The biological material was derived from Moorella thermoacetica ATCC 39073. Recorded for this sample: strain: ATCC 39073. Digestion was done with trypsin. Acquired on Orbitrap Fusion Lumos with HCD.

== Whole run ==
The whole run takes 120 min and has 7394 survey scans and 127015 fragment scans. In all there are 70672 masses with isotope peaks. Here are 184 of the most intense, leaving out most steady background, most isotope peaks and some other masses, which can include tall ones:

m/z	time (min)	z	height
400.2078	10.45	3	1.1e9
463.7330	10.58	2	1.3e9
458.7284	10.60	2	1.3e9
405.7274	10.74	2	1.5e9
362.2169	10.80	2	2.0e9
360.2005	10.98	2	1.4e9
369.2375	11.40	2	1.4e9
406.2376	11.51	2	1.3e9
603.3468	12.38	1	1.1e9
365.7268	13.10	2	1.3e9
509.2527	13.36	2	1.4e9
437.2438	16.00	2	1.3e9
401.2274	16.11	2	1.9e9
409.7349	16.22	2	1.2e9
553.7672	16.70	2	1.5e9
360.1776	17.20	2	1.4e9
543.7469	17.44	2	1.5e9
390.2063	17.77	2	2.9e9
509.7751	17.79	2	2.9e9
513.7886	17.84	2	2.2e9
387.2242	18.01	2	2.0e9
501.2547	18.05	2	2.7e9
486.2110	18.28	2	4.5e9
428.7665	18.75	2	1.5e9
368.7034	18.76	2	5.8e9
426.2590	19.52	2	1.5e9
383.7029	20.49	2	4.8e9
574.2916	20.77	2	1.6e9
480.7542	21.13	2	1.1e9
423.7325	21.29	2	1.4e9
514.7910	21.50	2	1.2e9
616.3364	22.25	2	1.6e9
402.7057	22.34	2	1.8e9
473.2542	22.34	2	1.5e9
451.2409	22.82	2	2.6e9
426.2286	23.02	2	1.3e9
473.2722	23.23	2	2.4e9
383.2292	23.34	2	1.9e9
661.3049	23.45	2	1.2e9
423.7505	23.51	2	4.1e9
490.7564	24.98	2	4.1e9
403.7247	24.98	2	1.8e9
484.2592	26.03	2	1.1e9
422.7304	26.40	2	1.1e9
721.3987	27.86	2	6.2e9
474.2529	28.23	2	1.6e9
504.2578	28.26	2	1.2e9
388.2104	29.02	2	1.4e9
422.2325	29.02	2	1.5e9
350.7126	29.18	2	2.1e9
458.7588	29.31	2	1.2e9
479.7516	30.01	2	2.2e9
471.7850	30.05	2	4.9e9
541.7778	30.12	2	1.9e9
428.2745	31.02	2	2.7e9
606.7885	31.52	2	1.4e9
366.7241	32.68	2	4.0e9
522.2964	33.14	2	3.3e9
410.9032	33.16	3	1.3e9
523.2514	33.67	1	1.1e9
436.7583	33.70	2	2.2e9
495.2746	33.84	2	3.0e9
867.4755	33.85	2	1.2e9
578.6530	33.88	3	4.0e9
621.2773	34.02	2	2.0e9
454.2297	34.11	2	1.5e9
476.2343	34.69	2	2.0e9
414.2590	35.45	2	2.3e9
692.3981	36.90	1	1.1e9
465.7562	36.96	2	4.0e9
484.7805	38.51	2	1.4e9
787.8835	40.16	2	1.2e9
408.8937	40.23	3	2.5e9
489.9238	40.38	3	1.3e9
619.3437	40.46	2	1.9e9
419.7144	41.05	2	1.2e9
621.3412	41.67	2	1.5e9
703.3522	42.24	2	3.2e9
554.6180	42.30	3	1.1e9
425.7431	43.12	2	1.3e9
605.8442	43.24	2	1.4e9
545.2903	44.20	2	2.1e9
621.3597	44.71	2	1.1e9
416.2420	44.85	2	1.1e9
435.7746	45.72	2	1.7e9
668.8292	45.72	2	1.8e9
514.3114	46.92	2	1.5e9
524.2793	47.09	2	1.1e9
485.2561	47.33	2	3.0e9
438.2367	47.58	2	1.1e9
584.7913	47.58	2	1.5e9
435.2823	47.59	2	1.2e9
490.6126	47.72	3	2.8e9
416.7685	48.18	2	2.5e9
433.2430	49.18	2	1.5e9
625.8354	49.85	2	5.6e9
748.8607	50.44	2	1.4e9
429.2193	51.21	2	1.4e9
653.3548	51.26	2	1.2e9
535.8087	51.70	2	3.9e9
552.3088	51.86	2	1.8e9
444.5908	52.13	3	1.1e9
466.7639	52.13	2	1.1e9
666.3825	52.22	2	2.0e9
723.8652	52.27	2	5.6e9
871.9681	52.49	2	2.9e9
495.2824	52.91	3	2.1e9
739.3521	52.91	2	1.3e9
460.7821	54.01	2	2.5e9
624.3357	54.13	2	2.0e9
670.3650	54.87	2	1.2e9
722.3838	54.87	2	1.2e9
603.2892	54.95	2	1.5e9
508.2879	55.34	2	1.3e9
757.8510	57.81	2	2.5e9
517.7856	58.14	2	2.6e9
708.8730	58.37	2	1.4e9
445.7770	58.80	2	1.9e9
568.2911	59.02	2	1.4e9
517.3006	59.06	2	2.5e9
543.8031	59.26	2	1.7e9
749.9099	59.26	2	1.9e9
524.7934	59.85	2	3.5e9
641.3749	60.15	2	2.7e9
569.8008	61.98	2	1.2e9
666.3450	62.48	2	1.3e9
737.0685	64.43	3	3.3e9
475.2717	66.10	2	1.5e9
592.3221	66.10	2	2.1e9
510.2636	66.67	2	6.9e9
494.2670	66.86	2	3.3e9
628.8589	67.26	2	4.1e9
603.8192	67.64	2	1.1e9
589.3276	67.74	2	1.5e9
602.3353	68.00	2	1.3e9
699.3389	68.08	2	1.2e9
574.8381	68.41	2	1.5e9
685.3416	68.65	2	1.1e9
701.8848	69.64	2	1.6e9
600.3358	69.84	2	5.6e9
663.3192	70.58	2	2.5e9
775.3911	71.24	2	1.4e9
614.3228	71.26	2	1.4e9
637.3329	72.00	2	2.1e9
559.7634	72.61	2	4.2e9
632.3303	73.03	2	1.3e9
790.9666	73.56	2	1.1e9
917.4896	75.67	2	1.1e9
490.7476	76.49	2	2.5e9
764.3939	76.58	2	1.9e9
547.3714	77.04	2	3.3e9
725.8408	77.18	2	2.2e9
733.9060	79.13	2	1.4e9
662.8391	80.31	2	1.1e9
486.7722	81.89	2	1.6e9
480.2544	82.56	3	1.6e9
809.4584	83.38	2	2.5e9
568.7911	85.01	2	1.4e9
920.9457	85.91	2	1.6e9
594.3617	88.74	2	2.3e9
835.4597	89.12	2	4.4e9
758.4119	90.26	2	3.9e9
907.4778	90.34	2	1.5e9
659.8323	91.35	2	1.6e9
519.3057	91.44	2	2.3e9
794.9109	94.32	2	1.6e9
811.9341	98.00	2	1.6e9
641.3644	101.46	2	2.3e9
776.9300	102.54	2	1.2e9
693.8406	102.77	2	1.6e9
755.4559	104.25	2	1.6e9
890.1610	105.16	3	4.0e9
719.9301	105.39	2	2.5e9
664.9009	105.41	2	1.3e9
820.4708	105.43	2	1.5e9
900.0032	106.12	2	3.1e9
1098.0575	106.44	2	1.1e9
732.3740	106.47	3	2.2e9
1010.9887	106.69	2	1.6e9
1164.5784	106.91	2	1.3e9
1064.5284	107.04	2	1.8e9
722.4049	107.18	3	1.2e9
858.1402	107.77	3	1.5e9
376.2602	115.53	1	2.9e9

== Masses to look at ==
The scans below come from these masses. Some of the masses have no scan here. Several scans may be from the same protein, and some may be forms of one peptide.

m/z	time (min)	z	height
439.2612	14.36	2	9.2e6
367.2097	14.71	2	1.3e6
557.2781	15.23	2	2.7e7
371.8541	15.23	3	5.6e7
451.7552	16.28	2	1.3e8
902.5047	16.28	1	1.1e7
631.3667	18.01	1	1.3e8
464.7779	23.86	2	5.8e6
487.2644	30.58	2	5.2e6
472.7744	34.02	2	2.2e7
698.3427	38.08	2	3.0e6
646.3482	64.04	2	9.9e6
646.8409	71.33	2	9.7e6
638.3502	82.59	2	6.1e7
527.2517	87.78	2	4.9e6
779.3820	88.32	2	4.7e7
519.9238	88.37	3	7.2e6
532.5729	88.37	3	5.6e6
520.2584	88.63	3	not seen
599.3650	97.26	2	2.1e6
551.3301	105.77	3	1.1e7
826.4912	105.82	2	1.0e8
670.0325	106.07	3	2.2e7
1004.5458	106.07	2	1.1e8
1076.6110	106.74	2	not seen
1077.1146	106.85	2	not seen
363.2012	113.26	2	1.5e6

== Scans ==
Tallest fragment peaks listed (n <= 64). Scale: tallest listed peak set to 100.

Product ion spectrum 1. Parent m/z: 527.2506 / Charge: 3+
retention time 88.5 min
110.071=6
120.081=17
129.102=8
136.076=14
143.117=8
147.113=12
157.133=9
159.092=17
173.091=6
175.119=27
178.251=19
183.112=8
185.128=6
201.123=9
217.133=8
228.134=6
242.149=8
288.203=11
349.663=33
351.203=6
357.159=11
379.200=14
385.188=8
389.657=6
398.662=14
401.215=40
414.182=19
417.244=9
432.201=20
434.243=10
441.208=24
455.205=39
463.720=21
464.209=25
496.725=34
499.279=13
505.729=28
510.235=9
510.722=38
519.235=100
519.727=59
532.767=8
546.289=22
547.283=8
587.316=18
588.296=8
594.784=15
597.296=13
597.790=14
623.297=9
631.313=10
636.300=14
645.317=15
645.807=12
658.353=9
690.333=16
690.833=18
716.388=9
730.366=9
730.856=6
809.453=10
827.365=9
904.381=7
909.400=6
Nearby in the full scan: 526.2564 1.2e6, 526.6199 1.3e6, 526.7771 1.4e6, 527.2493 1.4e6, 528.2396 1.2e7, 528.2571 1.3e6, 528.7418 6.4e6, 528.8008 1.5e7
Fragment ions:
* 175.12 = y1
* 401.22 = y3
* 587.32 = y5
* 658.35 = y6
* 532.77 = y10++
* 597.30 = y11++
* 690.33 = y12++
* 904.38 = b8-H2O
* 173.09 = a2
* 159.09 = imm. W
* 690.83 = y12++ iso1
First choice: EAWEEALAASVPER and a sodium ion in place of a proton (+21.982 Da), position not fixed by the fragments
Certainty: 90%
Runners-up: none in contention
Protein: Pyruvate ferredoxin/flavodoxin oxidoreductase (Moth_2276, Q2RG76)

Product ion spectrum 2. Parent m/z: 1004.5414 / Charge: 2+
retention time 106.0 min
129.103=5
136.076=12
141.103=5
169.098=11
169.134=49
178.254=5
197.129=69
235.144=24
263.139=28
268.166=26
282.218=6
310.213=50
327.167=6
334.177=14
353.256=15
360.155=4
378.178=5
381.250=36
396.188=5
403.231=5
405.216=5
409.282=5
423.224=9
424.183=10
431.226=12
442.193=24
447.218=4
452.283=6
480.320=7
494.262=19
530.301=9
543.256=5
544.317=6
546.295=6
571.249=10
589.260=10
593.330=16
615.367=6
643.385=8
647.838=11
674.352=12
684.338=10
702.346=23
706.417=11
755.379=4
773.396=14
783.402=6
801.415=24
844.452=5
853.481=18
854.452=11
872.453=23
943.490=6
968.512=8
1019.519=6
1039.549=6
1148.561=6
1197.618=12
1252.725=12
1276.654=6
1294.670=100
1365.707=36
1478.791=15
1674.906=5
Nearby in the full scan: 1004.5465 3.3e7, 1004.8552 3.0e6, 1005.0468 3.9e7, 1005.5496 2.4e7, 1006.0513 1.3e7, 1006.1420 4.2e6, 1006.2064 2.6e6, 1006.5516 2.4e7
Fragment ions:
* 423.22 = y3
* 494.26 = y4
* 593.33 = y5
* 706.42 = y6
* 853.48 = y7
* 968.51 = y8
* 1039.55 = y9
* 1197.62 = y11
* 1294.67 = y12
* 647.84 = y12++
* 1365.71 = y13
* 1478.79 = y14
* 1674.91 = y16
* 263.14 = b2
* 334.18 = b3
* 431.23 = b4
* 530.30 = b5
* 643.39 = b6
* 129.10 = y1-H2O
* 405.22 = y3-H2O
* 1276.65 = y12-H2O
* 674.35 = y13-H2O++
* 235.14 = a2
* 403.23 = a4
* 141.10 = internal AP-CO
* 169.10 = internal AP
* 169.13 = internal PV-CO
* 197.13 = internal PV
* 268.17 = internal APV
* 310.21 = internal PVI
* 327.17 = internal APGT
* 381.25 = internal APVI
* 442.19 = internal PGTAD
* 589.26 = internal PGTADF
* 136.08 = imm. Y
First choice: VYAPVIAPGTADFLVAFEK
Certainty: 99%
Runners-up: none in contention
Protein: Pyruvate ferredoxin/flavodoxin oxidoreductase (Moth_2276, Q2RG76)

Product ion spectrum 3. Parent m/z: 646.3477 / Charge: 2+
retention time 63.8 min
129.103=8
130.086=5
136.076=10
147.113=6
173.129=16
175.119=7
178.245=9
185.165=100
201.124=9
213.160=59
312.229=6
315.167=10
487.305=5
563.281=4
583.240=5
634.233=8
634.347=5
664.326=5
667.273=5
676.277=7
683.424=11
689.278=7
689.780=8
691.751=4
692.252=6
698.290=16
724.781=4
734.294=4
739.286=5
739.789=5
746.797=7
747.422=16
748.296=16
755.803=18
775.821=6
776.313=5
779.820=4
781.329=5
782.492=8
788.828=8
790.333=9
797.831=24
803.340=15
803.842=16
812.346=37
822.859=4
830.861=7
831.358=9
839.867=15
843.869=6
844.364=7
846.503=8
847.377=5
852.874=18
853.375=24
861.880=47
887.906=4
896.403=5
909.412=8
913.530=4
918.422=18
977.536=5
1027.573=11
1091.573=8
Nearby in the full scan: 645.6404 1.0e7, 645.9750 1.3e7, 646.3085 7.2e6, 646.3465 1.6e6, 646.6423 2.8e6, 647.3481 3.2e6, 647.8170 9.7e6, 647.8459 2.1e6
Fragment ions:
* 175.12 = y1
* 487.31 = y5
* 747.42 = y7
* 846.50 = y8
* 977.54 = y9
* 1091.57 = y10
* 201.12 = b2
* 315.17 = b3
* 683.42 = y7-CH4SO
* 782.49 = y8-CH4SO
* 913.53 = y9-CH4SO
* 1027.57 = y10-CH4SO
* 173.13 = a2
First choice: TVNMVLM[Oxidation]GALAR
Certainty: 90%
Runners-up: none in contention
Protein: Pyruvate ferredoxin/flavodoxin oxidoreductase (Moth_2276, Q2RG76)

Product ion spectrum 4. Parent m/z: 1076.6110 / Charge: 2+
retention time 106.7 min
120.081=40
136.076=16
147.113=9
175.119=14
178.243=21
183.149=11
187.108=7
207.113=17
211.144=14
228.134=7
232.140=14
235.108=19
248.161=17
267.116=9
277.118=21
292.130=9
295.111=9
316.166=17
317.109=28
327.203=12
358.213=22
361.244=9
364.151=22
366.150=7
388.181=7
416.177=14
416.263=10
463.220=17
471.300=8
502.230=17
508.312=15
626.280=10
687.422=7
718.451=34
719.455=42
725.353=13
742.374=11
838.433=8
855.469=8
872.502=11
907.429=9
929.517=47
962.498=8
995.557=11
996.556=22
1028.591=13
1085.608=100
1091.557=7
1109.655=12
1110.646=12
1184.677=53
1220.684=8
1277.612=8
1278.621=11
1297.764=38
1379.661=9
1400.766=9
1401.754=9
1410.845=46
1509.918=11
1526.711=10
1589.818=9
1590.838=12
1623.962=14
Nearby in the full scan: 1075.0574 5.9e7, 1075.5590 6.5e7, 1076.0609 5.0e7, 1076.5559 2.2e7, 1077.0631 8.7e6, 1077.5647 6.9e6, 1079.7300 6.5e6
Fragment ions:
* 175.12 = y1
* 232.14 = y2
* 416.26 = y4
* 687.42 = y7
* 872.50 = y9
* 929.52 = y10
* 1028.59 = y11
* 1085.61 = y12
* 1184.68 = y13
* 1297.76 = y14
* 1410.85 = y15
* 1509.92 = y16
* 1623.96 = y17
* 317.11 = b3
* 416.18 = b4
* 742.37 = b7
* 855.47 = b8
* 626.28 = b6-NH3
* 725.35 = b7-NH3
* 838.43 = b8-NH3
* 388.18 = a4
* 228.13 = internal LN
* 327.20 = internal VLN
First choice: SNDVLNVLLVGVGGQGTILAGR
Certainty: 99%
Runners-up: none in contention
Protein: Pyruvate ferredoxin/flavodoxin oxidoreductase (Moth_2276, Q2RG76)
Probably co-isolated: VSFEVGMYQLGGYPLFLTK, 2+, precursor 1075.06. Ions: y1 147.11, b2 187.11, y2 248.16, y3 361.24, b4 463.22, y4 508.31, y6 718.45, y9 995.56

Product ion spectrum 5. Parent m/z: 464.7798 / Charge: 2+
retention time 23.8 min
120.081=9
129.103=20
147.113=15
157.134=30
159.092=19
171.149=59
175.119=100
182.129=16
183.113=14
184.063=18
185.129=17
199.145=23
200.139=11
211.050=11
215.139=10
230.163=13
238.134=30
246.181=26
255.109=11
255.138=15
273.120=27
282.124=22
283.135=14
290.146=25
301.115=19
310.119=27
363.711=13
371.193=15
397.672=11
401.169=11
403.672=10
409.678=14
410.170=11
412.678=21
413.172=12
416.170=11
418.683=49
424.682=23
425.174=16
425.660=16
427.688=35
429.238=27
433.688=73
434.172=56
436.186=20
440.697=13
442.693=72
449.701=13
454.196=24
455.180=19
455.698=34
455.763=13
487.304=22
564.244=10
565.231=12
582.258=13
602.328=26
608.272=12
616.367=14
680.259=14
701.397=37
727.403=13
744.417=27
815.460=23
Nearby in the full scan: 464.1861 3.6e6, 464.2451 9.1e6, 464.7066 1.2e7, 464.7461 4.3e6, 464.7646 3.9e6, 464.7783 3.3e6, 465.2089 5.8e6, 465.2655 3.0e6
Fragment ions:
* 147.11 = y1
* 246.18 = y2
* 616.37 = y5
* 744.42 = y6
* 815.46 = y7
* 185.13 = b2
* 129.10 = y1-H2O
* 727.40 = y6-NH3
* 363.71 = y6-H2O++
* 157.13 = a2
First choice: LAQELQVK
Certainty: 75%
Runners-up: another sequence or form (25%)
Protein: Acetaldehyde dehydrogenase (Moth_1776, Q2RHL2), if the peptide is right

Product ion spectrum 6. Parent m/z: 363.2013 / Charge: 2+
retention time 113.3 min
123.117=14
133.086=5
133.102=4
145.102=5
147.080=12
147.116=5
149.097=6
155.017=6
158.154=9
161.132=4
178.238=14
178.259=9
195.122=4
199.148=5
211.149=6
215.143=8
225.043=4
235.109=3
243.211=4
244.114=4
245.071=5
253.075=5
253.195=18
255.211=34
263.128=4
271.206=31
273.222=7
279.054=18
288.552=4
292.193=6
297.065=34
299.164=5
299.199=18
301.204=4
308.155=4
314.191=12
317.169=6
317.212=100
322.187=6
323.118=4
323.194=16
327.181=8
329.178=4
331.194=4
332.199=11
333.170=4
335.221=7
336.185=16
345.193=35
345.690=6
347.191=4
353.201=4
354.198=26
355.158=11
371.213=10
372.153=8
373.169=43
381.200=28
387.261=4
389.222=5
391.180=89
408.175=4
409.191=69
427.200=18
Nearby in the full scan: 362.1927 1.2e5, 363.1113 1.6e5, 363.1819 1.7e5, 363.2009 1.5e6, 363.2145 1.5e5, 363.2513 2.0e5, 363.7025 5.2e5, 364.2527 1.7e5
Fragment ions: none made
First choice: unassigned

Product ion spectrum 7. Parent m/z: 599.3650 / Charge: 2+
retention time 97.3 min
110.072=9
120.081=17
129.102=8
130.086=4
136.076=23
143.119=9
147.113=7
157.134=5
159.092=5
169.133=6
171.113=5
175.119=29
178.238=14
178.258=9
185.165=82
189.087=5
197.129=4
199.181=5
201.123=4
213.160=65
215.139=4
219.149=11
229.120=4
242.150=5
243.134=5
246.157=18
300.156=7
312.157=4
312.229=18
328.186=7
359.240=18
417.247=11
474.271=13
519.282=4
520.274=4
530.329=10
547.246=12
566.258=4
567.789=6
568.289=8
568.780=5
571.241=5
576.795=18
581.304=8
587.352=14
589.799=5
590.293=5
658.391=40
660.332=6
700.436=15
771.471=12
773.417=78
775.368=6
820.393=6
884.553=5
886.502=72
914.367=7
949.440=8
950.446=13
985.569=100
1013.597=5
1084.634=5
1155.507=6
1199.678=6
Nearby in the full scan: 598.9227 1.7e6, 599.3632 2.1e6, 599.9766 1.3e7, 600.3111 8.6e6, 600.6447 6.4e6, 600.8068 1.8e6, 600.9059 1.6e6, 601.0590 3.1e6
Fragment ions:
* 175.12 = y1
* 246.16 = y2
* 359.24 = y3
* 474.27 = y4
* 587.35 = y5
* 658.39 = y6
* 773.42 = y7
* 886.50 = y8
* 985.57 = y9
* 1084.63 = y10
* 213.16 = b2
* 312.23 = b3
* 185.17 = a2
* 201.12 = internal LD-CO
* 229.12 = internal LD
* 300.16 = internal LDA
* 328.19 = internal VLD
First choice: LVVLDALDLAR
Certainty: 99%
Runners-up: none in contention
Protein: Pyruvate ferredoxin/flavodoxin oxidoreductase (Moth_2276, Q2RG76)

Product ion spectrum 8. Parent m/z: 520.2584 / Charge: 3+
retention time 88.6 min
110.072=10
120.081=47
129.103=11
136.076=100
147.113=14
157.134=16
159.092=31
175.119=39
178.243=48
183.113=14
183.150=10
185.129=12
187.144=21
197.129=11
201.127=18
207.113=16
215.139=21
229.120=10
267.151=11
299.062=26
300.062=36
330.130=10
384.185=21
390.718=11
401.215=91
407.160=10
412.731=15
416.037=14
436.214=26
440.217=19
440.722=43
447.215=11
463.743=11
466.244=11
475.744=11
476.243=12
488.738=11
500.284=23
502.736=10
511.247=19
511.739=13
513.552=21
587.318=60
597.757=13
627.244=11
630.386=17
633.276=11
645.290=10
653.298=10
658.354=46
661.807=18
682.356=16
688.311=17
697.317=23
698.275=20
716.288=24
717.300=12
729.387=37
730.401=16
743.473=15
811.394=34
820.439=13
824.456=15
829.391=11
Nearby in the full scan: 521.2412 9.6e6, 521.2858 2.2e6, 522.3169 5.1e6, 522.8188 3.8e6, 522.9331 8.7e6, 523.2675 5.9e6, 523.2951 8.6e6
Fragment ions:
* 175.12 = y1
* 401.22 = y3
* 500.28 = y4
* 587.32 = y5
* 658.35 = y6
* 729.39 = y7
* 716.29 = b6
* 384.19 = y3-NH3
* 824.46 = y8-H2O
* 412.73 = y8-H2O++
* 627.24 = b5-H2O
* 698.28 = b6-H2O
* 330.13 = internal EEA
* 159.09 = imm. W
First choice: EAWEEALAASVPER at M+1
Certainty: 99%
Runners-up: none in contention
Protein: Pyruvate ferredoxin/flavodoxin oxidoreductase (Moth_2276, Q2RG76)

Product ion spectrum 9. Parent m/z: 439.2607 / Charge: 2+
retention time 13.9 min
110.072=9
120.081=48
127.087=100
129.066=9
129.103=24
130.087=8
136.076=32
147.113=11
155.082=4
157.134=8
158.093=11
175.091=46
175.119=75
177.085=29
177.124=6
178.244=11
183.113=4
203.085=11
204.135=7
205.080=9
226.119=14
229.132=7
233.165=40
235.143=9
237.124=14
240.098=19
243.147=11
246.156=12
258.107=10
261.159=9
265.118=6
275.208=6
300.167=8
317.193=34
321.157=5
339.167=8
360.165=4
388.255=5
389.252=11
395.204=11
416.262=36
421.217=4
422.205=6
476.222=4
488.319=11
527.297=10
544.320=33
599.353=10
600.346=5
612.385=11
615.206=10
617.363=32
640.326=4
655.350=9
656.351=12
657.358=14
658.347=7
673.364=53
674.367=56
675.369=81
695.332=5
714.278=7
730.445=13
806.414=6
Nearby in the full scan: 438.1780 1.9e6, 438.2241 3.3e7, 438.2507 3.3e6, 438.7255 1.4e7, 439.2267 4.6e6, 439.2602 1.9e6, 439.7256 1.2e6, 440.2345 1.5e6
Fragment ions:
* 147.11 = y1
* 275.21 = y2
* 389.25 = y3
* 488.32 = y4
* 617.36 = y5
* 730.45 = y6
* 261.16 = b2
* 129.10 = y1-H2O
* 130.09 = y1-NH3
* 599.35 = y5-H2O
* 243.15 = b2-H2O
* 233.17 = a2
* 120.08 = imm. F
First choice: FLEVNKK
Certainty: 99%
Runners-up: none in contention
Protein: Pyruvate ferredoxin/flavodoxin oxidoreductase (Moth_2276, Q2RG76)
Probably co-isolated: AMEQVAAR, 2+, precursor 438.22. Ions: y1 175.12, b2 203.09, y2 246.16, y3 317.19, y4 416.26, y5 544.32, y6 673.36

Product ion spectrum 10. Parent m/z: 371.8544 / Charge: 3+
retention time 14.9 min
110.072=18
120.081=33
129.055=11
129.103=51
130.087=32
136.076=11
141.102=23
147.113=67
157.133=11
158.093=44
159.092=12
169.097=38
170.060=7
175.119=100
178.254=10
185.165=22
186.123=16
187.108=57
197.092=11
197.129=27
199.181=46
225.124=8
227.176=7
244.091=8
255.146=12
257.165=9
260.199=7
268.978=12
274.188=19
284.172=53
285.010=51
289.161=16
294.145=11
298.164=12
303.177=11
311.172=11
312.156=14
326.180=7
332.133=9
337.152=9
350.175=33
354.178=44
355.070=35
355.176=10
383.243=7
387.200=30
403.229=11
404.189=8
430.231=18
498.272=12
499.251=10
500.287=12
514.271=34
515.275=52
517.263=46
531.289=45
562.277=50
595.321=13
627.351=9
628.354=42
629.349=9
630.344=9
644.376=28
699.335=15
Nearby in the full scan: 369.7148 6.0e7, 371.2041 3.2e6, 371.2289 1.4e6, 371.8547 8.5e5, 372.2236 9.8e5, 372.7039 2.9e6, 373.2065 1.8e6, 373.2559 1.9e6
Fragment ions:
* 175.12 = y1
* 303.18 = y2
* 562.28 = y5
* 699.34 = y6
* 350.18 = y6++
* 187.11 = b2
* 158.09 = y1-NH3
* 169.10 = b2-H2O
* 110.07 = imm. H
First choice: VSDIHGMAQR
Certainty: 99%
Runners-up: none in contention
Protein: Pyruvate ferredoxin/flavodoxin oxidoreductase (Moth_2276, Q2RG76)

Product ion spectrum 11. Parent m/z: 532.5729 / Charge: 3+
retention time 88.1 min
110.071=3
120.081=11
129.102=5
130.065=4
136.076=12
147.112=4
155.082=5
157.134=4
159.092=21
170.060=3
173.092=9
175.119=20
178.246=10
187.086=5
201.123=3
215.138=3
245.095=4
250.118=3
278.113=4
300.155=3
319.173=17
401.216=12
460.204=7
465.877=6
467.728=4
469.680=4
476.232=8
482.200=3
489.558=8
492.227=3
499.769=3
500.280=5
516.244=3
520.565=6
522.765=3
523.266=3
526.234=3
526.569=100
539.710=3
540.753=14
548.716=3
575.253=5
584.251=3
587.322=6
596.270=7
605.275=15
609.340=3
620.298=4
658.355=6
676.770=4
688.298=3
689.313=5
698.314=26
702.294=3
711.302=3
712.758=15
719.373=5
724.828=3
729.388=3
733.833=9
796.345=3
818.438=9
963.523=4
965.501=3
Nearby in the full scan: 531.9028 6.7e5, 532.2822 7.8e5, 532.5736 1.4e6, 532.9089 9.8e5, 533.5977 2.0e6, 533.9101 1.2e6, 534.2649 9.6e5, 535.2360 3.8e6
Relative to scan 1, this peptide measures about 15.97 Da heavier. The peaks in common include scan 1's y1, y3 and y6. Shifted by that mass, divided by the ion's charge: scan 1's y10++ to 540.75, y11++ to 605.28, y12++ to 698.31.
Fragment ions:
* 175.12 = y1
* 401.22 = y3
* 500.28 = y4
* 658.36 = y6
* 729.39 = y7
* 540.75 = y10++
* 605.28 = y11++
* 698.31 = y12++
* 465.88 = y12+++
* 733.83 = y13++
* 489.56 = y13+++
* 596.27 = y11-H2O++
* 689.31 = y12-H2O++
* 724.83 = y13-H2O++
* 173.09 = a2
* 526.57 = prec-H2O+++
* 159.09 = imm. W
First choice: EAWEEALAASVPER and a calcium ion in place of two protons (+37.947 Da), position not fixed by the fragments
Certainty: 90%
Runners-up: none in contention
Protein: Pyruvate ferredoxin/flavodoxin oxidoreductase (Moth_2276, Q2RG76)

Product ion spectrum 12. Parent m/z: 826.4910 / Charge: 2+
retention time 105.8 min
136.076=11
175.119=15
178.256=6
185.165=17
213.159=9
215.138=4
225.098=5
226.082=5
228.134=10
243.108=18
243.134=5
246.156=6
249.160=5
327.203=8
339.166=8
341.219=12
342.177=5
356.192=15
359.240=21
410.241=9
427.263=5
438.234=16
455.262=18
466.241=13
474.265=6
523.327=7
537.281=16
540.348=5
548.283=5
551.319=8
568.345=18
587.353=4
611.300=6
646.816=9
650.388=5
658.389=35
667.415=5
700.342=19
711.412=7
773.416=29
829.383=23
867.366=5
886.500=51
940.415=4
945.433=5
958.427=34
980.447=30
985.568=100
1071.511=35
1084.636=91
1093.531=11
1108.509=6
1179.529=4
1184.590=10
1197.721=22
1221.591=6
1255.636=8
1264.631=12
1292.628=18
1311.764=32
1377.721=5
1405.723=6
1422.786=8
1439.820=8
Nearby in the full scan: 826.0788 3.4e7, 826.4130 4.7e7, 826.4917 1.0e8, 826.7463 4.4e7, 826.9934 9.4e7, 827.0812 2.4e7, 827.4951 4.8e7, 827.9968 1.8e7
Relative to scan 7, the neutral mass is about 454.25 Da heavier. The peaks in common include scan 7's y3, y4, y5, y6, y7, y8, y9 and y10.
Fragment ions:
* 175.12 = y1
* 246.16 = y2
* 359.24 = y3
* 474.27 = y4
* 587.35 = y5
* 658.39 = y6
* 773.42 = y7
* 886.50 = y8
* 985.57 = y9
* 1084.64 = y10
* 1197.72 = y11
* 1311.76 = y12
* 1439.82 = y13
* 213.16 = b2
* 341.22 = b3
* 455.26 = b4
* 568.35 = b5
* 667.42 = b6
* 1422.79 = y13-NH3
* 711.41 = y13-H2O++
* 438.23 = b4-NH3
* 551.32 = b5-NH3
* 650.39 = b6-NH3
* 185.17 = a2
* 540.35 = a5
* 228.13 = internal VQ
* 243.11 = internal QN
* 327.20 = internal NLV
* 342.18 = internal VQN
* 356.19 = internal QNL
First choice: LVQNLVVLDALDLAR
Certainty: 99%
Runners-up: none in contention
Protein: Pyruvate ferredoxin/flavodoxin oxidoreductase (Moth_2276, Q2RG76)
Probably co-isolated: IYDRPGYDLQAILEEYAGYAR, 3+, precursor 826.08. Ions: y4 466.24, y5 537.28, b4 548.28, y6 700.34, y7 829.38, y8 958.43, b8 980.45, y9 1071.51, b9 1093.53, y10 1184.59, b10 1221.59, y11 1255.64, b11 1292.63

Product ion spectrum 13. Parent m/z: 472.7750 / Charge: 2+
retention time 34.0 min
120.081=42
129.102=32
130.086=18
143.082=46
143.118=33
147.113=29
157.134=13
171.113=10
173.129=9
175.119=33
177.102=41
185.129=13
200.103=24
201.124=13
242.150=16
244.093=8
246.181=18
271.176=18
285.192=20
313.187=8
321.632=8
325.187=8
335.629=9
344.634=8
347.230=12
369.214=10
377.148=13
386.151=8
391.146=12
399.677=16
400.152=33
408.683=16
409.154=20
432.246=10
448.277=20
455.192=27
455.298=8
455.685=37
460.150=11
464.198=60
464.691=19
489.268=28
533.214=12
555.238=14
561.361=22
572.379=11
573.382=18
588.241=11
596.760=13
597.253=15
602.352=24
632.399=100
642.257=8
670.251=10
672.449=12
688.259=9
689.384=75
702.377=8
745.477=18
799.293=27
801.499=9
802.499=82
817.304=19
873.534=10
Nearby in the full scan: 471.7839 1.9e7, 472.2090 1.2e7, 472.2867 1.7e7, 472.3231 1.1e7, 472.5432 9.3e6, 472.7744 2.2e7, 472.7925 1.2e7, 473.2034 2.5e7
Fragment ions:
* 147.11 = y1
* 246.18 = y2
* 432.25 = y4
* 489.27 = y5
* 602.35 = y6
* 689.38 = y7
* 143.08 = b2
* 129.10 = y1-H2O
* 130.09 = y1-NH3
* 325.19 = b4-H2O
First choice: AAISLGGEVK
Certainty: 99%
Runners-up: none in contention
Protein: Pyruvate ferredoxin/flavodoxin oxidoreductase (Moth_2276, Q2RG76)
Probably co-isolated: AAGIALTTVK, 2+, precursor 472.79. Ions: b3 200.10, b4 313.19, y3 347.23, y4 448.28, y5 561.36, y6 632.40, y7 745.48, y8 802.50

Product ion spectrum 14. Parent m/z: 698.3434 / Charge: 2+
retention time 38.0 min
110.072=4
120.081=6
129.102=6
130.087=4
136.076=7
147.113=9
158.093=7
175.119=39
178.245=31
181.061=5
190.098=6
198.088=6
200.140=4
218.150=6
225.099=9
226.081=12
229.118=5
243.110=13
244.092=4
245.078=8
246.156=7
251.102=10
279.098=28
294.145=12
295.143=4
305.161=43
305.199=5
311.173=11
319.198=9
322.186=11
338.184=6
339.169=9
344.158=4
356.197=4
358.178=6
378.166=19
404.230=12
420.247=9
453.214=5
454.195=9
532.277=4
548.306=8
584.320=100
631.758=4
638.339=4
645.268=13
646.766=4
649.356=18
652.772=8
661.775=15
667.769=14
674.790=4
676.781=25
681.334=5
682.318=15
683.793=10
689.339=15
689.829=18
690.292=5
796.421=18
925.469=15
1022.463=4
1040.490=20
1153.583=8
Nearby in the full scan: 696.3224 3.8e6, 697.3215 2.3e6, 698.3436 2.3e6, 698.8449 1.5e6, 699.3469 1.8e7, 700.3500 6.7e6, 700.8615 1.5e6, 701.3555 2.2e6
Fragment ions:
* 147.11 = y1
* 218.15 = y2
* 319.20 = y3
* 420.25 = y4
* 548.31 = y5
* 649.36 = y6
* 796.42 = y7
* 925.47 = y8
* 1040.49 = y9
* 1153.58 = y10
* 243.11 = b2
* 356.20 = b3
* 129.10 = y1-H2O
* 130.09 = y1-NH3
* 200.14 = y2-H2O
* 1022.46 = y9-H2O
* 225.10 = b2-H2O
* 226.08 = b2-NH3
* 338.18 = b3-H2O
* 339.17 = b3-NH3
* 453.21 = b4-H2O
* 454.20 = b4-NH3
* 689.34 = prec-H2O++
* 689.83 = prec-NH3++
* 378.17 = internal EFT
* 120.08 = imm. F
First choice: QNIDEFTQTTAK
Certainty: 99%
Runners-up: none in contention
Protein: Acetaldehyde dehydrogenase (Moth_1776, Q2RHL2)

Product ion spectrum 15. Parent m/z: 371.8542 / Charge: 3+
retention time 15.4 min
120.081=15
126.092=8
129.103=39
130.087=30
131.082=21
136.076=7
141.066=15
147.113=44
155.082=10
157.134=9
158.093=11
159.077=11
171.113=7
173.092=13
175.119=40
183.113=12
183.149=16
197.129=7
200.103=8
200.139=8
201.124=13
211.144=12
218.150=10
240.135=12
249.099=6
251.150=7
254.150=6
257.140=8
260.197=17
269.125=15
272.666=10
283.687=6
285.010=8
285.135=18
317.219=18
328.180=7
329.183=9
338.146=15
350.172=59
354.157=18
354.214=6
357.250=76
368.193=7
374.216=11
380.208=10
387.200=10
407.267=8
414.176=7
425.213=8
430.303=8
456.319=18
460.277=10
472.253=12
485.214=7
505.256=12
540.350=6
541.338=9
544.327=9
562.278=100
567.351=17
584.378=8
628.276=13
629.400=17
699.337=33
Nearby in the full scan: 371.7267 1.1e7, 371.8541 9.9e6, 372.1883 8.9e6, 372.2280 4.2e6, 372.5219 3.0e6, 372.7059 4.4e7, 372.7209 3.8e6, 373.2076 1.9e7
The same precursor as scan 10 and at about the same time. Recurring here: scan 10's y1, y5, y6 and y6++.
Fragment ions:
* 175.12 = y1
* 374.22 = y3
* 505.26 = y4
* 562.28 = y5
* 699.34 = y6
* 350.17 = y6++
* 158.09 = y1-NH3
First choice: VSDIHGMAQR
Certainty: 99%
Runners-up: none in contention
Protein: Pyruvate ferredoxin/flavodoxin oxidoreductase (Moth_2276, Q2RG76)

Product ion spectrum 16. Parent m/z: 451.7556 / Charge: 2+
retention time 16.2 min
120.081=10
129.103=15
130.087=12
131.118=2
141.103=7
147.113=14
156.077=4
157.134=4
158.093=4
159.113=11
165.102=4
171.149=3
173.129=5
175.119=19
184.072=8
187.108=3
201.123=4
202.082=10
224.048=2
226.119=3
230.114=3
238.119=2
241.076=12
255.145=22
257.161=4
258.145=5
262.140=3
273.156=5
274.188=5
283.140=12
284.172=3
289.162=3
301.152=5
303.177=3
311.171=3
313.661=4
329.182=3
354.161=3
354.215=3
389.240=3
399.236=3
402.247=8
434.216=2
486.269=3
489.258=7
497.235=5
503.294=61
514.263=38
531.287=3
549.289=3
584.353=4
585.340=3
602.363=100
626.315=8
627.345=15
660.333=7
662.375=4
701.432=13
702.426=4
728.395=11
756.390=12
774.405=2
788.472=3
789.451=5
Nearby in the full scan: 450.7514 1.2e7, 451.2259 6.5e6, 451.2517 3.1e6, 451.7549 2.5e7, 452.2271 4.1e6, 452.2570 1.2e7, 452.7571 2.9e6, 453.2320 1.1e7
Fragment ions:
* 175.12 = y1
* 274.19 = y2
* 402.25 = y3
* 503.29 = y4
* 602.36 = y5
* 701.43 = y6
* 202.08 = b3
* 301.15 = b4
* 728.40 = b8
* 158.09 = y1-NH3
* 257.16 = y2-NH3
* 486.27 = y4-NH3
* 584.35 = y5-H2O
* 585.34 = y5-NH3
* 184.07 = b3-H2O
* 283.14 = b4-H2O
* 273.16 = a4
* 159.11 = internal SV-CO
* 173.13 = internal VT-CO
* 187.11 = internal SV
* 201.12 = internal VT
* 230.11 = internal TQ
* 311.17 = internal VTQ-H2O
* 329.18 = internal VTQ
First choice: GGSVVTQVR
Certainty: 99%
Runners-up: none in contention
Protein: Pyruvate ferredoxin/flavodoxin oxidoreductase (Moth_2276, Q2RG76)

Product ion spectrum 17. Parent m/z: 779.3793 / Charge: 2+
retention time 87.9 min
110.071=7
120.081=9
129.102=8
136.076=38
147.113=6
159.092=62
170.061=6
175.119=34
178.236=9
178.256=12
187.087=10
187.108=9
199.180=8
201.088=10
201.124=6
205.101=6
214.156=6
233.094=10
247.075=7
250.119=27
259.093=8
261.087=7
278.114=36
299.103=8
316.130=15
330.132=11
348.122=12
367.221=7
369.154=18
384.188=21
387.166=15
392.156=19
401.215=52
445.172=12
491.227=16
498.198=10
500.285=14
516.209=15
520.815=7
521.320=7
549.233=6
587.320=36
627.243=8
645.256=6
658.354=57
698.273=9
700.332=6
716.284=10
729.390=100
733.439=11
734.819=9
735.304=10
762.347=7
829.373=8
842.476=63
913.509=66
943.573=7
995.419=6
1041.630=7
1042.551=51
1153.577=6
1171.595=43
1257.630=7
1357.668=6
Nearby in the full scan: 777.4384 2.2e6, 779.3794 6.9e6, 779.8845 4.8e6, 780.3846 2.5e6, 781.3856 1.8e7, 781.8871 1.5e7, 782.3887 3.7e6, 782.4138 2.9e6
Compared with scan 1, this peptide measures about 21.99 Da lighter. Recurring here: that scan's y1, y3, y5 and y6.
Fragment ions:
* 175.12 = y1
* 401.22 = y3
* 500.29 = y4
* 587.32 = y5
* 658.35 = y6
* 729.39 = y7
* 842.48 = y8
* 913.51 = y9
* 1042.55 = y10
* 1171.60 = y11
* 1357.67 = y12
* 201.09 = b2
* 387.17 = b3
* 516.21 = b4
* 645.26 = b5
* 716.28 = b6
* 829.37 = b7
* 384.19 = y3-NH3
* 1153.58 = y11-H2O
* 369.15 = b3-H2O
* 498.20 = b4-H2O
* 627.24 = b5-H2O
* 698.27 = b6-H2O
* 187.11 = internal SV
* 259.09 = internal EE
* 316.13 = internal WE
* 330.13 = internal EEA
* 445.17 = internal WEE
* 159.09 = imm. W
First choice: EAWEEALAASVPER
Certainty: 99%
Runners-up: none in contention
Protein: Pyruvate ferredoxin/flavodoxin oxidoreductase (Moth_2276, Q2RG76)

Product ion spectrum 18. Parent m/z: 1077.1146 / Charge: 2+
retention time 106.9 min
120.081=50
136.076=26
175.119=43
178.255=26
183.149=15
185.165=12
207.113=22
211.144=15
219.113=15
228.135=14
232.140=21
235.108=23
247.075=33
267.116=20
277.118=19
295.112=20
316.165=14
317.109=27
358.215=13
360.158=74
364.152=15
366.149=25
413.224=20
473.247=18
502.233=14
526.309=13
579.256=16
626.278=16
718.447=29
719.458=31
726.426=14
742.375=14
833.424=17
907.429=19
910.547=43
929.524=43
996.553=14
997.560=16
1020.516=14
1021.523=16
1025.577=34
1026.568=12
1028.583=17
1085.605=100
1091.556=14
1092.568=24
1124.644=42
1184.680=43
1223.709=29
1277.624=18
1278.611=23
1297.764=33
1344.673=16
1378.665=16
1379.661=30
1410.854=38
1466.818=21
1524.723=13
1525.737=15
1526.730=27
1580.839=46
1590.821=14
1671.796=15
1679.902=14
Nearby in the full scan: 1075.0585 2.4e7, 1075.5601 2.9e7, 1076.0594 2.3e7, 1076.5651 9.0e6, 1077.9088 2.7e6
Fragment ions:
* 175.12 = y1
* 232.14 = y2
* 929.52 = y10
* 1028.58 = y11
* 1085.61 = y12
* 1184.68 = y13
* 1297.76 = y14
* 1410.85 = y15
* 317.11 = b3
* 742.38 = b7
* 1124.64 = b11
* 1223.71 = b12
* 626.28 = b6-NH3
First choice: SNDVLNVLLVGVGGQGTILAGR at M+1
Certainty: 90%
Runners-up: none in contention
Protein: Pyruvate ferredoxin/flavodoxin oxidoreductase (Moth_2276, Q2RG76)

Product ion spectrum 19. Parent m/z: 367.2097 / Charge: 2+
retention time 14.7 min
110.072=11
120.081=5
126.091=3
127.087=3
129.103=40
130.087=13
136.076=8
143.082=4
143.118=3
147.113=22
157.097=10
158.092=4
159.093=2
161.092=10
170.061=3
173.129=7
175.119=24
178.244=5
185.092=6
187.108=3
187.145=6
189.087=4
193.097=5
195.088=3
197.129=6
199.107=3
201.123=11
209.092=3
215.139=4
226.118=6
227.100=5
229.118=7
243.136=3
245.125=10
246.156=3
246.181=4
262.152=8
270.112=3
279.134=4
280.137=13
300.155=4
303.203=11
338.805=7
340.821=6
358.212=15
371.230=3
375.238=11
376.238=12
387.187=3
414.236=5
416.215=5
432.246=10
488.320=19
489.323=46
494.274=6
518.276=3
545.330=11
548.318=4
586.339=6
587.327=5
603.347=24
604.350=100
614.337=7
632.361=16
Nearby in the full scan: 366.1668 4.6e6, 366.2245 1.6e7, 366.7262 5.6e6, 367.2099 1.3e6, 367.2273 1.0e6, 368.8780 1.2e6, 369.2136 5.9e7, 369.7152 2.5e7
Fragment ions:
* 147.11 = y1
* 246.18 = y2
* 303.20 = y3
* 432.25 = y4
* 545.33 = y5
* 632.36 = y6
* 189.09 = b2
* 129.10 = y1-H2O
* 130.09 = y1-NH3
* 414.24 = y4-H2O
* 161.09 = a2
First choice: TSIEGVK
Certainty: 99%
Runners-up: none in contention
Protein: Acetaldehyde dehydrogenase (Moth_1776, Q2RHL2)

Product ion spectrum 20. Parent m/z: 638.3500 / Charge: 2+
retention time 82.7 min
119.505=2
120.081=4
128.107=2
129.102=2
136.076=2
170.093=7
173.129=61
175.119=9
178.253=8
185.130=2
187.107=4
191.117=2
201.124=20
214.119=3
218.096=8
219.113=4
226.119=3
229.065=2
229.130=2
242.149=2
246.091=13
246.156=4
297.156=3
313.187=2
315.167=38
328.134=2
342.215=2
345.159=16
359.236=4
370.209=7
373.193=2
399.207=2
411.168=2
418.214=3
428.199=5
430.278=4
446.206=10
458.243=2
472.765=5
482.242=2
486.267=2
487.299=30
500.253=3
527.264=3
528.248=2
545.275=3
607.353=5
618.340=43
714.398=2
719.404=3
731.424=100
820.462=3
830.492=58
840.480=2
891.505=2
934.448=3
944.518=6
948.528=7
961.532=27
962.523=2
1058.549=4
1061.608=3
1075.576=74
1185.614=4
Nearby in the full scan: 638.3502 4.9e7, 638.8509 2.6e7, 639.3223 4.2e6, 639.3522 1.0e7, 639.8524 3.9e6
Compared with scan 3, this peptide measures about 16.00 Da lighter. The peaks in common include that scan's b2, b3, y1 and y5. Moved by the same mass: scan 3's y7 to 731.42, y8 to 830.49, y9 to 961.53, y10 to 1075.58.
Fragment ions:
* 175.12 = y1
* 246.16 = y2
* 359.24 = y3
* 430.28 = y4
* 487.30 = y5
* 618.34 = y6
* 731.42 = y7
* 830.49 = y8
* 961.53 = y9
* 1075.58 = y10
* 201.12 = b2
* 315.17 = b3
* 446.21 = b4
* 545.28 = b5
* 229.13 = y2-NH3
* 342.22 = y3-NH3
* 714.40 = y7-NH3
* 1058.55 = y10-NH3
* 297.16 = b3-H2O
* 428.20 = b4-H2O
* 527.26 = b5-H2O
* 528.25 = b5-NH3
* 173.13 = a2
* 418.21 = a4
* 185.13 = internal AL
* 214.12 = internal VN
* 218.10 = internal NM-CO
* 242.15 = internal GAL
* 246.09 = internal NM
* 313.19 = internal GALA
* 345.16 = internal VNM
* 373.19 = internal LMGA
* 458.24 = internal NMVL
First choice: TVNMVLMGALAR
Certainty: 99%
Runners-up: none in contention
Protein: Pyruvate ferredoxin/flavodoxin oxidoreductase (Moth_2276, Q2RG76)
Probably co-isolated: DVLGANVYIVGR, 2+, precursor 638.35. Ions: y5 607.35, y8 891.51, y9 948.53, y10 1061.61

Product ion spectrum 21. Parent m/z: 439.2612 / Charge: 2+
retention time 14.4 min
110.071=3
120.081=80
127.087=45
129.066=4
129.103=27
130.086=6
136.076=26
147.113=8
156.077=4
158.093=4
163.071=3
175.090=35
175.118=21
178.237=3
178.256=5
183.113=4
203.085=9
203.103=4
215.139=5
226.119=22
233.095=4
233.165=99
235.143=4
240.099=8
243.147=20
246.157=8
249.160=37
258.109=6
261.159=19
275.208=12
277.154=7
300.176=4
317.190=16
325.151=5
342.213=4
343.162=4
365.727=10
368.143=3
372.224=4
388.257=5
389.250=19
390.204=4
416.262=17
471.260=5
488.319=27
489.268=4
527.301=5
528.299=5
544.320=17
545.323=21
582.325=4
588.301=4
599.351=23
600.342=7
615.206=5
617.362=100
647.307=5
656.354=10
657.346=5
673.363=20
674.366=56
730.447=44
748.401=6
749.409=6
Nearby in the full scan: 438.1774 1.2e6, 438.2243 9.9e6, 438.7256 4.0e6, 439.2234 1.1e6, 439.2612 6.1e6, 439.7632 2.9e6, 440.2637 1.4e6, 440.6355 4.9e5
The same precursor as scan 9 and at about the same time. The peaks in common include that scan's b2, y1, y2, y3, y4, y5 and y6.
Fragment ions:
* 147.11 = y1
* 275.21 = y2
* 389.25 = y3
* 488.32 = y4
* 617.36 = y5
* 730.45 = y6
* 365.73 = y6++
* 261.16 = b2
* 390.20 = b3
* 489.27 = b4
* 129.10 = y1-H2O
* 130.09 = y1-NH3
* 372.22 = y3-NH3
* 599.35 = y5-H2O
* 300.18 = y5-H2O++
* 243.15 = b2-H2O
* 471.26 = b4-H2O
* 233.17 = a2
* 325.15 = internal EVN-H2O
* 342.21 = internal VNK
* 343.16 = internal EVN
* 120.08 = imm. F
First choice: FLEVNKK
Certainty: 99%
Runners-up: none in contention
Protein: Pyruvate ferredoxin/flavodoxin oxidoreductase (Moth_2276, Q2RG76)

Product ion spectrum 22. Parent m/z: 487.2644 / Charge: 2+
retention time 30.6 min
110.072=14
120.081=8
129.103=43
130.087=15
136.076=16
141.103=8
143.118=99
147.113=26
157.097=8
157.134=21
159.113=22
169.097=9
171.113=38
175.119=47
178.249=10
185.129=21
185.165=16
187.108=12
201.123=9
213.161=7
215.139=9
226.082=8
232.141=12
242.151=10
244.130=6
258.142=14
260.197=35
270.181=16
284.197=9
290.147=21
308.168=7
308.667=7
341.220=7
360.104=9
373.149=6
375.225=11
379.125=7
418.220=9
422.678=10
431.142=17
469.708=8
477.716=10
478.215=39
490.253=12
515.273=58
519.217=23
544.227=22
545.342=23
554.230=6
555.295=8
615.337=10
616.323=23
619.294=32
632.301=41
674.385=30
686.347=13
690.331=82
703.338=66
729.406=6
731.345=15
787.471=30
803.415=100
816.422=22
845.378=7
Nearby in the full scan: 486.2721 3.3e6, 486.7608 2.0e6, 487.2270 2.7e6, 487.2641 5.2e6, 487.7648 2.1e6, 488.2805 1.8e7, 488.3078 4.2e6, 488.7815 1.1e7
Fragment ions:
* 147.11 = y1
* 260.20 = y2
* 375.23 = y3
* 490.25 = y4
* 619.29 = y5
* 690.33 = y6
* 803.42 = y7
* 171.11 = b2
* 284.20 = b3
* 129.10 = y1-H2O
* 130.09 = y1-NH3
* 143.12 = a2
* 360.10 = internal EDD
* 431.14 = internal AEDD
First choice: AVLAEDDIK
Certainty: 99%
Runners-up: none in contention
Protein: Acetaldehyde dehydrogenase (Moth_1776, Q2RHL2)
Probably co-isolated: GVIAINDDR, 2+, precursor 486.76. Ions: b2 157.10, y1 175.12, b3 270.18, y2 290.15, b4 341.22, y4 519.22, y5 632.30, y6 703.34, y7 816.42

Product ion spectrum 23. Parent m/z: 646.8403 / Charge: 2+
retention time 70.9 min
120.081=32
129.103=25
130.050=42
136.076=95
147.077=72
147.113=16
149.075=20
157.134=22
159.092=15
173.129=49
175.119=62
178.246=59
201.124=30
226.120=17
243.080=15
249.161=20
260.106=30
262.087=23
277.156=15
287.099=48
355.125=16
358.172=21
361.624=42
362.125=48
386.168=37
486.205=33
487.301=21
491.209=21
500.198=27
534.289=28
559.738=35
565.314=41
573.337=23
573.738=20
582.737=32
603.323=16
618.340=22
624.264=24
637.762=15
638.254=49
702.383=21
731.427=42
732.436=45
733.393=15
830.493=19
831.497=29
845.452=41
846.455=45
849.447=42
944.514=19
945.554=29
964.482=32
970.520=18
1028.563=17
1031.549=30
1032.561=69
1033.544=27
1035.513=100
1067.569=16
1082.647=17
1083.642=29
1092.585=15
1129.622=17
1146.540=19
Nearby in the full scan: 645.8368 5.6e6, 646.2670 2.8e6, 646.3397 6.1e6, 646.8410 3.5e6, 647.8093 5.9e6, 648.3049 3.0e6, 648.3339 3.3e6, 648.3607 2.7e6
Against scan 3, the neutral mass is about 0.99 Da heavier. Recurring here: that scan's b2, y1 and y5.
Fragment ions:
* 175.12 = y1
* 487.30 = y5
* 618.34 = y6
* 731.43 = y7
* 830.49 = y8
* 201.12 = b2
* 1028.56 = y10-CH4SO
* 173.13 = a2
First choice: TVN[Deamidated]M[Oxidation]VLMGALAR
Certainty: 85%
Runners-up: another sequence or form (15%)
Protein: Pyruvate ferredoxin/flavodoxin oxidoreductase (Moth_2276, Q2RG76)

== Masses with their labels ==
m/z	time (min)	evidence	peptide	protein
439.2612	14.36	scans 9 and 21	FLEVNKK	Pyruvate ferredoxin/flavodoxin oxidoreductase (Q2RG76)
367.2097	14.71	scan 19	TSIEGVK	Moth_1776
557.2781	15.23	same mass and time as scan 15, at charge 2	VSDIHGMAQR	Pyruvate ferredoxin/flavodoxin oxidoreductase (Q2RG76)
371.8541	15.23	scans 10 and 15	VSDIHGMAQR	Pyruvate ferredoxin/flavodoxin oxidoreductase (Q2RG76)
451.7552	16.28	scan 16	GGSVVTQVR	Pyruvate ferredoxin/flavodoxin oxidoreductase (Q2RG76)
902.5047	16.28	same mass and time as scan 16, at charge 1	GGSVVTQVR	Pyruvate ferredoxin/flavodoxin oxidoreductase (Q2RG76)
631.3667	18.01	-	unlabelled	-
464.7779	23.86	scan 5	LAQELQVK (uncertain)	Moth_1776, if the peptide is right
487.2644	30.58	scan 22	AVLAEDDIK	Moth_1776
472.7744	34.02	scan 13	AAISLGGEVK	Pyruvate ferredoxin/flavodoxin oxidoreductase (Q2RG76)
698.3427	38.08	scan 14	QNIDEFTQTTAK	Moth_1776
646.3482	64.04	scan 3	TVNMVLM[Oxidation]GALAR	Pyruvate ferredoxin/flavodoxin oxidoreductase (Q2RG76)
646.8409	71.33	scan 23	TVN[Deamidated]M[Oxidation]VLMGALAR	Pyruvate ferredoxin/flavodoxin oxidoreductase (Q2RG76)
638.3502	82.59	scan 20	TVNMVLMGALAR	Pyruvate ferredoxin/flavodoxin oxidoreductase (Q2RG76)
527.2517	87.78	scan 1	EAWEEALAASVPER + a sodium ion in place of a proton (+21.982 Da) (site open)	Pyruvate ferredoxin/flavodoxin oxidoreductase (Q2RG76)
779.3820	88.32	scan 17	EAWEEALAASVPER	Pyruvate ferredoxin/flavodoxin oxidoreductase (Q2RG76)
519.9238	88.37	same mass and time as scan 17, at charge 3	EAWEEALAASVPER	Pyruvate ferredoxin/flavodoxin oxidoreductase (Q2RG76)
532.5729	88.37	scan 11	EAWEEALAASVPER and a calcium ion in place of two protons (+37.947 Da), position not fixed by the fragments	Pyruvate ferredoxin/flavodoxin oxidoreductase (Q2RG76)
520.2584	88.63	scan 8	EAWEEALAASVPER at M+1	Pyruvate ferredoxin/flavodoxin oxidoreductase (Q2RG76)
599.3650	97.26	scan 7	LVVLDALDLAR	Pyruvate ferredoxin/flavodoxin oxidoreductase (Q2RG76)
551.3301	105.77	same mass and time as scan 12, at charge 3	LVQNLVVLDALDLAR	Pyruvate ferredoxin/flavodoxin oxidoreductase (Q2RG76)
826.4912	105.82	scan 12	LVQNLVVLDALDLAR	Pyruvate ferredoxin/flavodoxin oxidoreductase (Q2RG76)
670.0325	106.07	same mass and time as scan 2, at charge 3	VYAPVIAPGTADFLVAFEK	Pyruvate ferredoxin/flavodoxin oxidoreductase (Q2RG76)
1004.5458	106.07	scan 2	VYAPVIAPGTADFLVAFEK	Pyruvate ferredoxin/flavodoxin oxidoreductase (Q2RG76)
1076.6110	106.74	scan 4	SNDVLNVLLVGVGGQGTILAGR	Pyruvate ferredoxin/flavodoxin oxidoreductase (Q2RG76)
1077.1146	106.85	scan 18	SNDVLNVLLVGVGGQGTILAGR at M+1	Pyruvate ferredoxin/flavodoxin oxidoreductase (Q2RG76)
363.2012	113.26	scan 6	unlabelled	-

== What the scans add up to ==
- Scans 1, 2, 3, 4, 7, 8, 9, 10, 11, 12, 13, 15, 16, 17, 18, 20, 21 and 23: 10 peptides of Pyruvate ferredoxin/flavodoxin oxidoreductase (Moth_2276, Q2RG76). These scans cover residues 2-23, 28-56, 61-79, 125-139, 146-157 and 164-184 of its 192 residues.
- Scans 14, 19 and 22: 3 peptides of Acetaldehyde dehydrogenase (Moth_1776, Q2RHL2). These scans cover residues 52-67 and 162-173 of its 291 residues. Scan 5 may belong here too.